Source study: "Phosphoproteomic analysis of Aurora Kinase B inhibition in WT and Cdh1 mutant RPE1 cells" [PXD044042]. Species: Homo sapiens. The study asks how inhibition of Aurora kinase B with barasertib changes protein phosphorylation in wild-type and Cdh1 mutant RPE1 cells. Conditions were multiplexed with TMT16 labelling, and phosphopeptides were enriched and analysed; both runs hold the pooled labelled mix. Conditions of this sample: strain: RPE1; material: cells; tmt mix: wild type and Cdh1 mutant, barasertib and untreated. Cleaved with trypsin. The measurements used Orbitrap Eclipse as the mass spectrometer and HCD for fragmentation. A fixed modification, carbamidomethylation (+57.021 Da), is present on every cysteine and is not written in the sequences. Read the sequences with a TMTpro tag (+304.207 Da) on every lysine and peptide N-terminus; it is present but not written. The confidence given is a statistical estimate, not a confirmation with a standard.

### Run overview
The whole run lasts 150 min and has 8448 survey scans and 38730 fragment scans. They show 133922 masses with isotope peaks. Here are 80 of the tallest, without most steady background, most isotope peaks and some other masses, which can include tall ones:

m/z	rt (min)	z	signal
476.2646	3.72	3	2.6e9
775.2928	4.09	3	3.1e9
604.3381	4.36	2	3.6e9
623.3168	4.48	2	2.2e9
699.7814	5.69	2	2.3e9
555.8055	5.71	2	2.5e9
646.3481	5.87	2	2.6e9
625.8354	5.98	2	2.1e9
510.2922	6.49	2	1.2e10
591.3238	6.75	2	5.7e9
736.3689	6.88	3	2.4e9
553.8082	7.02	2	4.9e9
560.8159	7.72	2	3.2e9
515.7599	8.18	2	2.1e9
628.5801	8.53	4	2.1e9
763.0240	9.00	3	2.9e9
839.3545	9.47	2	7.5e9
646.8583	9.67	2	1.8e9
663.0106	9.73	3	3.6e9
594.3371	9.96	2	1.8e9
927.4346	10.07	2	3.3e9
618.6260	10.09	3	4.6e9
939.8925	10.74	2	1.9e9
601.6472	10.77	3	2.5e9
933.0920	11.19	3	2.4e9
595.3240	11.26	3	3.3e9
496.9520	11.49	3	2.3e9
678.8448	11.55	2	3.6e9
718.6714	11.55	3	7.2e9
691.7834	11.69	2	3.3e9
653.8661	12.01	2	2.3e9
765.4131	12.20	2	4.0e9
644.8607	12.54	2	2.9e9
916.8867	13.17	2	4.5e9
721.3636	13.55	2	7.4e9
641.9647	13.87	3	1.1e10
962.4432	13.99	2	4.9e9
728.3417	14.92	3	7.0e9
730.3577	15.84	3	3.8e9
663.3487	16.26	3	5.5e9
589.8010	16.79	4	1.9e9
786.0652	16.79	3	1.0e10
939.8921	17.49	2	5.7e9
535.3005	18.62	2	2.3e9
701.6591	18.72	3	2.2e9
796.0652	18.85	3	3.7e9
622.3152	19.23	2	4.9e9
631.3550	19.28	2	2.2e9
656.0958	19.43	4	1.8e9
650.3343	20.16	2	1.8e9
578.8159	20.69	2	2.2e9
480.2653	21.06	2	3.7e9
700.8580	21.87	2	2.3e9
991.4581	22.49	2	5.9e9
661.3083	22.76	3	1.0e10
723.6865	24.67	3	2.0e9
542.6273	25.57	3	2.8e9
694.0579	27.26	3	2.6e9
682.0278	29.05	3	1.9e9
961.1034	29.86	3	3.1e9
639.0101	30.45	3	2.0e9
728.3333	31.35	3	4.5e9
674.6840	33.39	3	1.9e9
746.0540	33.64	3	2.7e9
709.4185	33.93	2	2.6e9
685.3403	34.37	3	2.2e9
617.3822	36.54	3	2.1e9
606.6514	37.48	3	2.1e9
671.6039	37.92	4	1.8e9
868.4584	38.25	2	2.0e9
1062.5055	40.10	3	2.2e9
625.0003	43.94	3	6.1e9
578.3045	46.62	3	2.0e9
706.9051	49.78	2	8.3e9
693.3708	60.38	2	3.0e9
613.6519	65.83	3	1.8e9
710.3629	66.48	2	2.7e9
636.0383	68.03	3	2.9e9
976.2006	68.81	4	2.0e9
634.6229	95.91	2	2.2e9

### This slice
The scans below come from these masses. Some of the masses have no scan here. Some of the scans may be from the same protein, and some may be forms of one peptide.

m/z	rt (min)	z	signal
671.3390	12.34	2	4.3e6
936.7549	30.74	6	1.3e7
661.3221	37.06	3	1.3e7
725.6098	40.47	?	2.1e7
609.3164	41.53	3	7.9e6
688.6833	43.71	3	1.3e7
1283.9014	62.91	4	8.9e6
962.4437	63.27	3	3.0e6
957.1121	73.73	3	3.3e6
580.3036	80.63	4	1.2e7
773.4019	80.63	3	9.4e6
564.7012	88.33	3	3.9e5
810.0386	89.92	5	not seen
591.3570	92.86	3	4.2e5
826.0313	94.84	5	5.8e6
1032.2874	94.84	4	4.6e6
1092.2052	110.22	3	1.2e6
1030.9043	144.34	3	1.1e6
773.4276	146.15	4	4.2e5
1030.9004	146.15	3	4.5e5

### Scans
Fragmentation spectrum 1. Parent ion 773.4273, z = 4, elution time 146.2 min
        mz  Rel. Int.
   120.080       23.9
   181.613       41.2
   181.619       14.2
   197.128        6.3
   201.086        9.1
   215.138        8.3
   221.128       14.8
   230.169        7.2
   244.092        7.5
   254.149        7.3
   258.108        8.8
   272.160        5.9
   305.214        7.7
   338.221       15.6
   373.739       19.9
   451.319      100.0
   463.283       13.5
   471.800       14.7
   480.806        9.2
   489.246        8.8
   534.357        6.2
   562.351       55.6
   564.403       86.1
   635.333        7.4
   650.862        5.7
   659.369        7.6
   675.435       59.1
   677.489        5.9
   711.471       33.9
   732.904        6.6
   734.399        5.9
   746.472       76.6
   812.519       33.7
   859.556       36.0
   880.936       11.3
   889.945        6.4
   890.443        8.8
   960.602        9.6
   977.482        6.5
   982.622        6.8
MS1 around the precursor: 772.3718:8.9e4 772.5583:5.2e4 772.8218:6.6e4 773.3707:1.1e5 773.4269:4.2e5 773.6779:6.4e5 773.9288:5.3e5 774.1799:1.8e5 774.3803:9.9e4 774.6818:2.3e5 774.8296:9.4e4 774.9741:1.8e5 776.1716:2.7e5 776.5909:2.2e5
Top hit: GTVLALTENNFDDTIAEGITFIK, 99%
What each peak is: 451.32 is y1, 564.40 is y2, 711.47 is y3, 812.52 is y4, 982.62 is y6, 463.28 is b2, 562.35 is b3, 675.44 is b4, 746.47 is b5, 859.56 is b6, 960.60 is b7, 534.36 is a3, 197.13 is internal-LT-H2O, 201.09 is internal-AE, 215.14 is internal-LT, 244.09 is internal-EN, 254.15 is internal-GIT-H2O, 258.11 is internal-AEG, 272.16 is internal-GIT, 120.08 is imm F, 305.21 is whole tag

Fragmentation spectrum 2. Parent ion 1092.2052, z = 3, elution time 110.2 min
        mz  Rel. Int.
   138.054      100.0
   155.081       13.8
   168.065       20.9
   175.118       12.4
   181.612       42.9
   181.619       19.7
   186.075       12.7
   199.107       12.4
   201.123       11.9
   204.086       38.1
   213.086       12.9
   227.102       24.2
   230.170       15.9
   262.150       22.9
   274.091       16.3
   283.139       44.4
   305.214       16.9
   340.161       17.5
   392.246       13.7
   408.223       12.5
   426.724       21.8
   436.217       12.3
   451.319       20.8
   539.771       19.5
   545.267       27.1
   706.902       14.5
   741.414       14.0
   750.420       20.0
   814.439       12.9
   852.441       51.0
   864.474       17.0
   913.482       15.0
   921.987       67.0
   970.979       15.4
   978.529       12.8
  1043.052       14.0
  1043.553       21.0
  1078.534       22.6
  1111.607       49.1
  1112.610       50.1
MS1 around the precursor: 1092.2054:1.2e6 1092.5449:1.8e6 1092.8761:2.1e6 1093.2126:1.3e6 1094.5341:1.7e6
Top hit: SYVS[Phospho]EPELATLSGDMAQPSLGLVGPESR, 90%
What each peak is: 175.12 is y1, 262.15 is y2, 545.27 is y5, 814.44 is y8, 1111.61 is y11, 392.25 is b1, 852.44 is b5-H3PO4, 1078.53 is b7-H3PO4, 305.21 is whole tag, 1112.61 is y11 isotope

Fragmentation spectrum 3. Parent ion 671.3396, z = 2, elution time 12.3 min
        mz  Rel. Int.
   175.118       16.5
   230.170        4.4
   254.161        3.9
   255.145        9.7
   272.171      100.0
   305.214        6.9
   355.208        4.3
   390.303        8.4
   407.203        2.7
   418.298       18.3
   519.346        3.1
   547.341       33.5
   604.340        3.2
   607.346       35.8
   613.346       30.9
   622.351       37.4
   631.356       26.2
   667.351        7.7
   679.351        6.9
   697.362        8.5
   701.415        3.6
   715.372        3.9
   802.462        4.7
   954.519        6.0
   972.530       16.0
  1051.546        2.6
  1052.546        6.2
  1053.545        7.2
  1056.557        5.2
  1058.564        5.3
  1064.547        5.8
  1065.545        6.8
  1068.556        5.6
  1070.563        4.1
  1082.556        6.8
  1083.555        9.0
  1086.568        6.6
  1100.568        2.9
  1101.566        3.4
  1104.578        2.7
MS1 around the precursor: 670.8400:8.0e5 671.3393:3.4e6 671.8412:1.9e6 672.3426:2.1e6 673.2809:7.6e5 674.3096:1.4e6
Top hit: IEPGTST[Phospho]PR, 98%
What each peak is: 175.12 is y1, 272.17 is y2, 418.30 is b1, 547.34 is b2, 701.42 is b4, 802.46 is b5, 254.16 is y2-H2O, 255.15 is y2-NH3, 355.21 is y3-H3PO4, 697.36 is y7-H3PO4, 972.53 is b7-H3PO4, 390.30 is a1, 519.35 is a2, 622.35 is precursor-H3PO4++, 305.21 is whole tag

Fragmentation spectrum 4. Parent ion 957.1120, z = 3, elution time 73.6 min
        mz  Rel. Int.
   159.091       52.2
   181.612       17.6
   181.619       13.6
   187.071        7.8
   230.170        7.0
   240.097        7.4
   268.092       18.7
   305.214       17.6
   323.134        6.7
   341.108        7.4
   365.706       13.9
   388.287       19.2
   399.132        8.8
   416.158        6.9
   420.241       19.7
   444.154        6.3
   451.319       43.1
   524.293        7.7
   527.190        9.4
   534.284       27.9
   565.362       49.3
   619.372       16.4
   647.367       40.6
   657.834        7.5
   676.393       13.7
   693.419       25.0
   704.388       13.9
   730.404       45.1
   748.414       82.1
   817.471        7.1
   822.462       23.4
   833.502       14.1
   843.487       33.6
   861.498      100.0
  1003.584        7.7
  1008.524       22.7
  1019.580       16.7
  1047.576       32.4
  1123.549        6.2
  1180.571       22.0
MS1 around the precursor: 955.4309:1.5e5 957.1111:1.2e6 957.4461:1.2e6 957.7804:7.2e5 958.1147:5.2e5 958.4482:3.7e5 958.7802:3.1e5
Top hit: DNLTLWTS[Phospho]DMQGDGEEQNK, 60%; or DNLTLWT[Phospho]SDMQGDGEEQNK, 40%
Positional isomers that this scan does not fully resolve.
What each peak is (first sequence): 451.32 is y1, 565.36 is y2, 693.42 is y3, 822.46 is y4, 1008.52 is y6, 1123.55 is y7, 1180.57 is y8, 420.24 is b1, 534.28 is b2, 647.37 is b3, 748.41 is b4, 861.50 is b5, 1047.58 is b6, 676.39 is y3-NH3, 730.40 is b4-H2O, 843.49 is b5-H2O, 619.37 is a3, 833.50 is a5, 1019.58 is a6, 187.07 is internal-GE, 159.09 is imm W, 305.21 is whole tag

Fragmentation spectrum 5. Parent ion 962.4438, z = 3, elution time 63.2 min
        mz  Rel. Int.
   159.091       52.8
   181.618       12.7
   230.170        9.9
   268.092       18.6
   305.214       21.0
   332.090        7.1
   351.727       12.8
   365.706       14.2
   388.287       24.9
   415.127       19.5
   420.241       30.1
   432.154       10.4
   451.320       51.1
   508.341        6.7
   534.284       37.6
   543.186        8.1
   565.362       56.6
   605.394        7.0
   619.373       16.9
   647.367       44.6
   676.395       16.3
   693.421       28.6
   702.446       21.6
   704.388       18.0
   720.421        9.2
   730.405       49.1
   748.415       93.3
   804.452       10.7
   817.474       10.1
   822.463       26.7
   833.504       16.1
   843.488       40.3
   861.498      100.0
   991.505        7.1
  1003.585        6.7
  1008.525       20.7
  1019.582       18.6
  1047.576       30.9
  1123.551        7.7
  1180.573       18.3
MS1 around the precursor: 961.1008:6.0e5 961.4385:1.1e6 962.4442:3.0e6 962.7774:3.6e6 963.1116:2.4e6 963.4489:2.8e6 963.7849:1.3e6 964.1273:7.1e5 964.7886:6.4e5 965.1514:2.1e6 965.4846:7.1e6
Top hit: DNLTLWTS[Phospho]DM[Oxidation]QGDGEEQNK, 50%; or DNLTLWT[Phospho]SDM[Oxidation]QGDGEEQNK, 50%
Positional isomers that this scan does not fully resolve.
What each peak is (first sequence): 451.32 is y1, 565.36 is y2, 693.42 is y3, 822.46 is y4, 1008.53 is y6, 1123.55 is y7, 1180.57 is y8, 420.24 is b1, 534.28 is b2, 647.37 is b3, 748.42 is b4, 861.50 is b5, 1047.58 is b6, 676.40 is y3-NH3, 804.45 is y4-H2O, 991.51 is y6-NH3, 730.41 is b4-H2O, 843.49 is b5-H2O, 619.37 is a3, 720.42 is a4, 833.50 is a5, 1019.58 is a6, 159.09 is imm W, 305.21 is whole tag

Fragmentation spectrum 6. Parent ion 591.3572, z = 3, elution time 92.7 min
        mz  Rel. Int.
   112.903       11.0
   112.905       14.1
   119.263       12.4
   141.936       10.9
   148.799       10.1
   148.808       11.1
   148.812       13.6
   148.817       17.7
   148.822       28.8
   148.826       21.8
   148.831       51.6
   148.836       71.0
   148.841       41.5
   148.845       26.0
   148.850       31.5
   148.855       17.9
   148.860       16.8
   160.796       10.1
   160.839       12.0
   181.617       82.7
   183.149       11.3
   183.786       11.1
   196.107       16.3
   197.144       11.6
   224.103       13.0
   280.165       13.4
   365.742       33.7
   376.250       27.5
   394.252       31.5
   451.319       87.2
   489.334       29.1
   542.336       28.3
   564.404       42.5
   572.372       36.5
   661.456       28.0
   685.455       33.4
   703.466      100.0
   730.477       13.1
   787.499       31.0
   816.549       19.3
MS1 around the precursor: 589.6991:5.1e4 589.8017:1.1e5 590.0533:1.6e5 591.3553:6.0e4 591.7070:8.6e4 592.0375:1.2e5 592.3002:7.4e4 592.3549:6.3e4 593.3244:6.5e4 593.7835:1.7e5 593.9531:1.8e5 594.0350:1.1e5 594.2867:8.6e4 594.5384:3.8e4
Top hit: ALTLIAGS[Phospho]PLK, 99%
What each peak is: 451.32 is y1, 564.40 is y2, 661.46 is y3, 376.25 is b1, 489.33 is b2, 703.47 is b4, 816.55 is b5, 730.48 is y4-H3PO4, 365.74 is y4-H3PO4++, 787.50 is y5-H3PO4, 394.25 is y5-H3PO4++, 572.37 is b3-H2O, 685.46 is b4-H2O

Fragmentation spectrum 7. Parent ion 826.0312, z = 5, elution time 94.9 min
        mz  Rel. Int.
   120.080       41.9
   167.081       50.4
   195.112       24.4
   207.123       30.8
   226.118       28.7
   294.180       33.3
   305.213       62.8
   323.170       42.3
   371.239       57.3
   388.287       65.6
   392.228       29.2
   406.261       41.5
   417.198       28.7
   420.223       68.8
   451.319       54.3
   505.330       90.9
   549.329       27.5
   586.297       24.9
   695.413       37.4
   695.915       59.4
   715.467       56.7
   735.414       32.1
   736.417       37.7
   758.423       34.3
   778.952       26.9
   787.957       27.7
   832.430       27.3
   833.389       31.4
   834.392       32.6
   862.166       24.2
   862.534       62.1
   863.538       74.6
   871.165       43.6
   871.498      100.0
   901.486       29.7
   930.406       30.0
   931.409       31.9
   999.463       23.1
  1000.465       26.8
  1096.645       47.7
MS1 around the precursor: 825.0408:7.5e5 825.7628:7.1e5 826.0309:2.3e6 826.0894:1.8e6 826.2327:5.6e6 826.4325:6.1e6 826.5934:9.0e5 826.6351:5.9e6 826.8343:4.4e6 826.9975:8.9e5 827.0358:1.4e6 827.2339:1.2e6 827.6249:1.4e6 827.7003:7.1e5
Top hit: TVPLFPHPPVPSLSTSESKPPPQPS[Phospho]PPTS[Phospho]PVR, 80%; or TVPLFPHPPVPSLSTSESKPPPQPS[Phospho]PPT[Phospho]SPVR, 5%; or other, 15%
Positional isomers that this scan does not fully resolve.
What each peak is (first sequence): 371.24 is y3, 833.39 is y7, 417.20 is y7++, 406.26 is b1, 505.33 is b2, 715.47 is b4, 862.53 is b5, 1096.65 is b7, 695.41 is b10++, 735.41 is y7-H3PO4, 999.46 is y9-H3PO4, 294.18 is internal-PPV, 323.17 is internal-PPQ, 420.22 is internal-PPPQ, 736.42 is internal-SESK, 120.08 is imm F, 305.21 is whole tag, 695.92 is b10++ isotope, 834.39 is y7 isotope, 1000.47 is y9-H3PO4 isotope

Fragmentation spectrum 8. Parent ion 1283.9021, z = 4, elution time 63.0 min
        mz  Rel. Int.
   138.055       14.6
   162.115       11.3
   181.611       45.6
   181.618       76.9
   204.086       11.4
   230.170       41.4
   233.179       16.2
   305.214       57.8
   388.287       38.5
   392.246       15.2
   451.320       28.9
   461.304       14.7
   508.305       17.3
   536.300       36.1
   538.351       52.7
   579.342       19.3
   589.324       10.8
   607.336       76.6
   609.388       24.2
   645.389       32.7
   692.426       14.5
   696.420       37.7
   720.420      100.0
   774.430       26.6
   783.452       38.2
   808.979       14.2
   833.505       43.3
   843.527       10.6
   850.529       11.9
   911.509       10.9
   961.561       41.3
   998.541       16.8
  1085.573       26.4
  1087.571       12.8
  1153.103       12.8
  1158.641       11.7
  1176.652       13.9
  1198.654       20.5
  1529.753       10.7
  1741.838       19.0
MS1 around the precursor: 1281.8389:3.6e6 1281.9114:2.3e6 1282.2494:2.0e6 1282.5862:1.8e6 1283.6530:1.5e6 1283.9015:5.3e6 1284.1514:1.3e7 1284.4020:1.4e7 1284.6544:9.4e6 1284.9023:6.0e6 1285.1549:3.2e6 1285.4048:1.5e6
Top hit: SGSALLQSQSS[Phospho]TEDPKDEPAELKPDSEDLSSQSSASK, 55%; or SGSALLQSQSST[Phospho]EDPKDEPAELKPDSEDLSSQSSASK, 25%; or SGSALLQSQS[Phospho]STEDPKDEPAELKPDSEDLSSQSSASK, 15%
Positional isomers that this scan does not fully resolve.
What each peak is (first sequence): 451.32 is y1, 538.35 is y2, 609.39 is y3, 696.42 is y4, 783.45 is y5, 911.51 is y6, 998.54 is y7, 1085.57 is y8, 1198.65 is y9, 1529.75 is y12, 1741.84 is y14, 1087.57 is y15++, 392.25 is b1, 536.30 is b3, 607.34 is b4, 720.42 is b5, 833.51 is b6, 961.56 is b7, 1176.65 is b9, 589.32 is b4-H2O, 1158.64 is b9-H2O, 508.31 is a3, 579.34 is a4, 692.43 is a5, 645.39 is internal-DPK, 774.43 is internal-EDPK, 843.53 is internal-PAELK, 305.21 is whole tag

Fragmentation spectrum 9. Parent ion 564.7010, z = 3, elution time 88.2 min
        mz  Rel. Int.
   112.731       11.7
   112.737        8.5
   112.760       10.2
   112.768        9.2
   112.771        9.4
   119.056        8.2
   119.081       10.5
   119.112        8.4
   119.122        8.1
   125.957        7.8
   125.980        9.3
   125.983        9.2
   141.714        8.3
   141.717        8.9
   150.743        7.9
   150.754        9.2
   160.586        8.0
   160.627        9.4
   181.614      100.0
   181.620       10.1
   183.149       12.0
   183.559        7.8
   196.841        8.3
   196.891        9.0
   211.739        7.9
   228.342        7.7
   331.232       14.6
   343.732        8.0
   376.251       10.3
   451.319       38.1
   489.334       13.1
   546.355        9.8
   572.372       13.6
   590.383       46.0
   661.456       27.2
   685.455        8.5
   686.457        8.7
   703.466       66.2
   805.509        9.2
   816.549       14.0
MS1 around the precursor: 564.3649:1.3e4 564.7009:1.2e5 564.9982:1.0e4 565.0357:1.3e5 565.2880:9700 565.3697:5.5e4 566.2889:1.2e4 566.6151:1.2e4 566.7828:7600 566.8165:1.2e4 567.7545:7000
Relative to scan 6, this peptide measures about 79.97 Da lighter. Recurring here: scan 6's b1, b2, b4, b5, y1 and y3.
Top hit: ALTLIAGSPLK, 99%
What each peak is: 451.32 is y1, 661.46 is y3, 331.23 is y3++, 805.51 is y5, 376.25 is b1, 489.33 is b2, 590.38 is b3, 703.47 is b4, 816.55 is b5, 572.37 is b3-H2O, 685.46 is b4-H2O

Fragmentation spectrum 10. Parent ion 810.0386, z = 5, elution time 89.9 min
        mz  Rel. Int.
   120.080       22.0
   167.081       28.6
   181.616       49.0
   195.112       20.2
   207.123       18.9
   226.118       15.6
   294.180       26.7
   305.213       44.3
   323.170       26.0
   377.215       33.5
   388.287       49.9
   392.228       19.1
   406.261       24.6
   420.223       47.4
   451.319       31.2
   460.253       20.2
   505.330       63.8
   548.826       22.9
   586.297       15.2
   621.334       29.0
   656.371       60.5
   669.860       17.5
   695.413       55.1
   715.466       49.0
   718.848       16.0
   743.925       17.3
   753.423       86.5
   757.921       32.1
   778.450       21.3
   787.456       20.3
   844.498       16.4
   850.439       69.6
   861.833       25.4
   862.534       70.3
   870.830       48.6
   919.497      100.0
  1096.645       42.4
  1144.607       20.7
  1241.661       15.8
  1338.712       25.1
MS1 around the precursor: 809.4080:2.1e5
Top hit: TVPLFPHPPVPSLSTSESKPPPQPS[Phospho]PPTSPVR, 90%
What each peak is: 656.37 is y6, 753.42 is y7, 377.22 is y7++, 718.85 is y13++, 406.26 is b1, 505.33 is b2, 715.47 is b4, 862.53 is b5, 1096.65 is b7, 548.83 is b7++, 695.41 is b10++, 787.46 is b12++, 870.83 is b19+++, 919.50 is y9-H3PO4, 460.25 is y9-H3PO4++, 1144.61 is y11-H3PO4, 1241.66 is y12-H3PO4, 621.33 is y12-H3PO4++, 1338.71 is y13-H3PO4, 669.86 is y13-H3PO4++, 778.45 is b12-H2O++, 195.11 is internal-PP, 226.12 is internal-PQ, 294.18 is internal-PPV, 323.17 is internal-PPQ, 420.22 is internal-PPPQ, 120.08 is imm F, 305.21 is whole tag

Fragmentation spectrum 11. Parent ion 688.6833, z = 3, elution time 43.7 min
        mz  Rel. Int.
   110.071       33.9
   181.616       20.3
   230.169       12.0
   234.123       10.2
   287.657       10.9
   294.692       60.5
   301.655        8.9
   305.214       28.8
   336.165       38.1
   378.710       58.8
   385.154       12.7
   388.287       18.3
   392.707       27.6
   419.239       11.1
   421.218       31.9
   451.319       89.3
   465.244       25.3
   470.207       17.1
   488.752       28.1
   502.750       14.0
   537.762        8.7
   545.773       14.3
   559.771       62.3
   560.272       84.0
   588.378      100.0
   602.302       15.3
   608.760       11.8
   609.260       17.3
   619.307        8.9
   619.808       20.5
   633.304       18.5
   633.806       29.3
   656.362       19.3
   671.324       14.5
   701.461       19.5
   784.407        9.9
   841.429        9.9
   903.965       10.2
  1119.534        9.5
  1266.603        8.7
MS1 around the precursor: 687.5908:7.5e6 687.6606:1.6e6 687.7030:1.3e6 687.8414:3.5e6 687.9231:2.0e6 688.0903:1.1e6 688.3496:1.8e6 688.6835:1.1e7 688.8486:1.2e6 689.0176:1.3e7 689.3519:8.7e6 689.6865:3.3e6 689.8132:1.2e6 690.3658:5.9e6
Top hit: CHS[Phospho]LGYNFIHK, 99%
What each peak is: 451.32 is y1, 588.38 is y2, 294.69 is y2++, 701.46 is y3, 465.24 is b1, 602.30 is b2, 301.66 is b2++, 385.15 is b3++, 470.21 is b5++, 608.76 is b7++, 671.32 is b3-H3PO4, 336.17 is b3-H3PO4++, 784.41 is b4-H3PO4, 392.71 is b4-H3PO4++, 841.43 is b5-H3PO4, 421.22 is b5-H3PO4++, 502.75 is b6-H3PO4++, 559.77 is b7-H3PO4++, 633.30 is b8-H3PO4++, 110.07 is imm H, 305.21 is whole tag, 560.27 is b7-H3PO4++ isotope, 609.26 is b7++ isotope

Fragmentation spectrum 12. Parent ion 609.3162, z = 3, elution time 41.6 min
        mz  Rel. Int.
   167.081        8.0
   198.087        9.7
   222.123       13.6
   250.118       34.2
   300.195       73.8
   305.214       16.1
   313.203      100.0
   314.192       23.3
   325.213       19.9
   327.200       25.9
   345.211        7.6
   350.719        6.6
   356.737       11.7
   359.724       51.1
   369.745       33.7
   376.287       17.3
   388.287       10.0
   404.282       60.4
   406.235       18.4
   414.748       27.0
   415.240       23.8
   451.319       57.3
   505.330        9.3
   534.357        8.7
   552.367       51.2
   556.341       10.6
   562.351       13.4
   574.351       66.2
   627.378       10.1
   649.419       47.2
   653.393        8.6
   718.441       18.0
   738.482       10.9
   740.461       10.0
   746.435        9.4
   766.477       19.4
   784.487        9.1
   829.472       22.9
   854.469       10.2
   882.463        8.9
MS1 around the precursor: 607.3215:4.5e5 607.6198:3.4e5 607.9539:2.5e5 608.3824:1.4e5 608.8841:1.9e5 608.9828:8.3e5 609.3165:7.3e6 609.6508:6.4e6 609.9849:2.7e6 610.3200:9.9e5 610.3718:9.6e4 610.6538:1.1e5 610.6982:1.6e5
Top hit: VTS[Phospho]PLQS[Phospho]PTK, 99%
What each peak is: 451.32 is y1, 552.37 is y2, 649.42 is y3, 325.21 is y3++, 404.28 is b1, 505.33 is b2, 882.46 is b5, 534.36 is y2-H2O, 718.44 is y4-H3PO4, 359.72 is y4-H3PO4++, 574.35 is b3-H3PO4, 784.49 is b5-H3PO4, 376.29 is a1, 854.47 is a5, 305.21 is whole tag

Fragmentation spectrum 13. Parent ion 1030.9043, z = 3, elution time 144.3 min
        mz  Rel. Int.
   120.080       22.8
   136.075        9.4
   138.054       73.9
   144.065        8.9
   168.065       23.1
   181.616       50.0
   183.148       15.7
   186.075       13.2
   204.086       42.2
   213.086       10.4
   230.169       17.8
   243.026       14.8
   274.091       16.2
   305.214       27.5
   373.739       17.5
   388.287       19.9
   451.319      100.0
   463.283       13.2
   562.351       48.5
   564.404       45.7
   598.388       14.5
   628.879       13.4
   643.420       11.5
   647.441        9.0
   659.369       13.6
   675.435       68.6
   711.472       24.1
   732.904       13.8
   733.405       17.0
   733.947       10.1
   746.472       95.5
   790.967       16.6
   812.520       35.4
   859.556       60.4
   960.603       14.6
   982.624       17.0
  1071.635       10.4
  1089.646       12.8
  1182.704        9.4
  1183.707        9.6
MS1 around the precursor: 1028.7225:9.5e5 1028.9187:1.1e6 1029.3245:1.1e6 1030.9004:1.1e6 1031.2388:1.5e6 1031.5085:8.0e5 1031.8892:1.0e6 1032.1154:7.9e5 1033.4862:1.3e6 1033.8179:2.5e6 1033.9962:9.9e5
Same neutral mass as scan 1, at another charge, but 2 min earlier. Recurring here: scan 1's b5, b6, b7, y1, y2, y3, y4 and y6.
Top hit: GTVLALTENNFDDTIAEGITFIK, 99%
What each peak is: 451.32 is y1, 564.40 is y2, 711.47 is y3, 812.52 is y4, 982.62 is y6, 1182.70 is y8, 463.28 is b2, 562.35 is b3, 675.44 is b4, 746.47 is b5, 859.56 is b6, 960.60 is b7, 1089.65 is b8, 1071.64 is b8-H2O, 647.44 is a4, 120.08 is imm F, 305.21 is whole tag, 1183.71 is y8 isotope

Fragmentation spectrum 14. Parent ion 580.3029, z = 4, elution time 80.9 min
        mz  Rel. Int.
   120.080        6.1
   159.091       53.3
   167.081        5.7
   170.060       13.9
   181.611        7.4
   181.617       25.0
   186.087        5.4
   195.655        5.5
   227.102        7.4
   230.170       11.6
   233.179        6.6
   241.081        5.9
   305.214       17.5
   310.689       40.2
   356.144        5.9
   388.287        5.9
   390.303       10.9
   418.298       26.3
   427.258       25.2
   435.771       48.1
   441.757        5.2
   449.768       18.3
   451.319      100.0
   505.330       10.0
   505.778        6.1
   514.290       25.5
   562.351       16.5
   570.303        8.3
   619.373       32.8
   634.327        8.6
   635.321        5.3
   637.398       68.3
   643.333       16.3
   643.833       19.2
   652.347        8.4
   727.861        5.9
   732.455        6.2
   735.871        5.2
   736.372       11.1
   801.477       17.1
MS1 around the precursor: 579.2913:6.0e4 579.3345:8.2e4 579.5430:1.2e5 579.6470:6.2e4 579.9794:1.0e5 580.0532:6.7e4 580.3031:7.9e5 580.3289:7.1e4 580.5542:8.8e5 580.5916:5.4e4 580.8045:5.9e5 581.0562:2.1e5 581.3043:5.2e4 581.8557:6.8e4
Top hit: ISNLS[Phospho]PEEEQGLWK, 99%
What each peak is: 451.32 is y1, 637.40 is y2, 418.30 is b1, 505.33 is b2, 619.37 is b3, 732.46 is b4, 310.69 is y2-NH3++, 801.48 is b5-H3PO4, 390.30 is a1, 186.09 is internal-QG, 227.10 is internal-PE, 356.14 is internal-PEE, 159.09 is imm W, 305.21 is whole tag

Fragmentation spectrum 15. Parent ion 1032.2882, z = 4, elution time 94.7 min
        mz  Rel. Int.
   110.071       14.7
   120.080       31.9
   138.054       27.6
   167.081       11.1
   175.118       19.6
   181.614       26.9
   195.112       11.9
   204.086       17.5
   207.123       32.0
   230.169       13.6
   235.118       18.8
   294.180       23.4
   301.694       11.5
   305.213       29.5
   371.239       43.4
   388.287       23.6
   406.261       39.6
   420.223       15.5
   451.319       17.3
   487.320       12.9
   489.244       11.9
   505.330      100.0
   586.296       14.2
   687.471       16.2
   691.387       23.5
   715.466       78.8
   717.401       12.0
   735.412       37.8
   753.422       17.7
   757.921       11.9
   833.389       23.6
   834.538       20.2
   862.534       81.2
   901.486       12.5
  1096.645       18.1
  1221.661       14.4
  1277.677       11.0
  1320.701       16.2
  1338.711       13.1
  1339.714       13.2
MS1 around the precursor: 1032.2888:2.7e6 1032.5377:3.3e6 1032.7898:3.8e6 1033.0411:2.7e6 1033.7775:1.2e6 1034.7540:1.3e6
Top hit: TVPLFPHPPVPS[Phospho]LSTSESKPPPQPSPPTS[Phospho]PVR, 20%; or TVPLFPHPPVPSLS[Phospho]TSESKPPPQPSPPTS[Phospho]PVR, 15%; or TVPLFPHPPVPSLSTS[Phospho]ESKPPPQPSPPTS[Phospho]PVR, 15%; or TVPLFPHPPVPSLSTSES[Phospho]KPPPQPSPPTS[Phospho]PVR, 15%; or other, 35%
Positional isomers that this scan does not fully resolve.
What each peak is (first sequence): 175.12 is y1, 371.24 is y3, 833.39 is y7, 406.26 is b1, 505.33 is b2, 715.47 is b4, 862.53 is b5, 1096.65 is b7, 735.41 is y7-H3PO4, 1338.71 is y13-H3PO4, 487.32 is b2-H2O, 687.47 is a4, 834.54 is a5, 195.11 is internal-PP, 207.12 is internal-PH-CO, 235.12 is internal-PH, 294.18 is internal-PPV, 420.22 is internal-PPPQ, 110.07 is imm H, 120.08 is imm F, 305.21 is whole tag, 1339.71 is y13-H3PO4 isotope

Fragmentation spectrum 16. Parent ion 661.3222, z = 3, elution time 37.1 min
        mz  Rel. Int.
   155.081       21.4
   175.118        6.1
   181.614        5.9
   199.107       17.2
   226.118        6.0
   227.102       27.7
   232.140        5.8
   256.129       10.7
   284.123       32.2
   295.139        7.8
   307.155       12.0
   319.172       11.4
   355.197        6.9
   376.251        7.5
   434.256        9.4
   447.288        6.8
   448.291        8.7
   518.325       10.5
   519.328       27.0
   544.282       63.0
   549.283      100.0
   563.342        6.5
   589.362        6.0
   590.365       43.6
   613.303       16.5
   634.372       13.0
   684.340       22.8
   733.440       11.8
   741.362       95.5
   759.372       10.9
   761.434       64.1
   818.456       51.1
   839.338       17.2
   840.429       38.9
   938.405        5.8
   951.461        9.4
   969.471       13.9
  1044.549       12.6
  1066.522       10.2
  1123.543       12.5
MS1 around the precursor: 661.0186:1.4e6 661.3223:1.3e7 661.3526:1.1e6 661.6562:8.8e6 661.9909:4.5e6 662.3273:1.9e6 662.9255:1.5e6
Top hit: EDLVGPEVGAS[Phospho]PQSGR, 99%
What each peak is: 175.12 is y1, 232.14 is y2, 319.17 is y3, 544.28 is y5, 839.34 is y8, 938.41 is y9, 434.26 is b1, 549.28 is b2, 761.43 is b4, 818.46 is b5, 1044.55 is b7, 613.30 is y6-H3PO4, 307.16 is y6-H3PO4++, 684.34 is y7-H3PO4, 741.36 is y8-H3PO4, 840.43 is y9-H3PO4, 969.47 is y10-H3PO4, 1066.52 is y11-H3PO4, 1123.54 is y12-H3PO4, 634.37 is a3, 733.44 is a4, 155.08 is internal-GP, 199.11 is internal-PE-CO, 226.12 is internal-PQ, 227.10 is internal-PE, 284.12 is internal-GPE

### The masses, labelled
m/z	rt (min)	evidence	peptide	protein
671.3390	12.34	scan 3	IEPGTST[Phospho]PR	RALGPS2
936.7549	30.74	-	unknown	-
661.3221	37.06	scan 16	EDLVGPEVGAS[Phospho]PQSGR	RALGPS2
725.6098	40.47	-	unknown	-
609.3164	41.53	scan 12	VTS[Phospho]PLQS[Phospho]PTK	PLEKHA7
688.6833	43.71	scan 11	CHS[Phospho]LGYNFIHK	RALGPS2
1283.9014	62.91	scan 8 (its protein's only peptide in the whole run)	SGSALLQSQSS[Phospho]TEDPKDEPAELKPDSEDLSSQSSASK (site uncertain)	RNF20 (rests on one peptide)
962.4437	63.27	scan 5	DNLTLWTS[Phospho]DM[Oxidation]QGDGEEQNK (site uncertain)	YWHAE
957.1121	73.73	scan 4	DNLTLWTS[Phospho]DMQGDGEEQNK (site uncertain)	YWHAE
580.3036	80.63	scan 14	ISNLS[Phospho]PEEEQGLWK	FAM76B
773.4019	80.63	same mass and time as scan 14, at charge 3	ISNLS[Phospho]PEEEQGLWK	FAM76B
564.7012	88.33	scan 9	ALTLIAGSPLK	CAND1
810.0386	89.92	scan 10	TVPLFPHPPVPSLSTSESKPPPQPS[Phospho]PPTSPVR	PLEKHA7
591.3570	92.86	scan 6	ALTLIAGS[Phospho]PLK	CAND1
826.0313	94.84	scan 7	TVPLFPHPPVPSLSTSESKPPPQPS[Phospho]PPTS[Phospho]PVR (site uncertain)	PLEKHA7
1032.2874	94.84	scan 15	TVPLFPHPPVPS[Phospho]LSTSESKPPPQPSPPTS[Phospho]PVR (only a guess)	PLEKHA7, if the peptide is right
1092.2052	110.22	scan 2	SYVS[Phospho]EPELATLSGDMAQPSLGLVGPESR	PLEKHA7
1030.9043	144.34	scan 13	GTVLALTENNFDDTIAEGITFIK	TXNDC5
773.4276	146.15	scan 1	GTVLALTENNFDDTIAEGITFIK	TXNDC5
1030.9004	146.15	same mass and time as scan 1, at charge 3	GTVLALTENNFDDTIAEGITFIK	TXNDC5

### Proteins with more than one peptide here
- Scans 2, 7, 10 and 12: 3 peptides of Pleckstrin homology domain-containing family A member 7 (PLEKHA7, Q6IQ23). These scans cover residues 843-874, 901-910 and 983-1010 of its 1121 residues. Scan 15 may belong here too.
- Scans 3, 11 and 16: 3 peptides of Ras-specific guanine nucleotide-releasing factor RalGPS2 (RALGPS2, Q86X27). These scans cover residues 284-292, 298-313 and 341-351 of its 583 residues.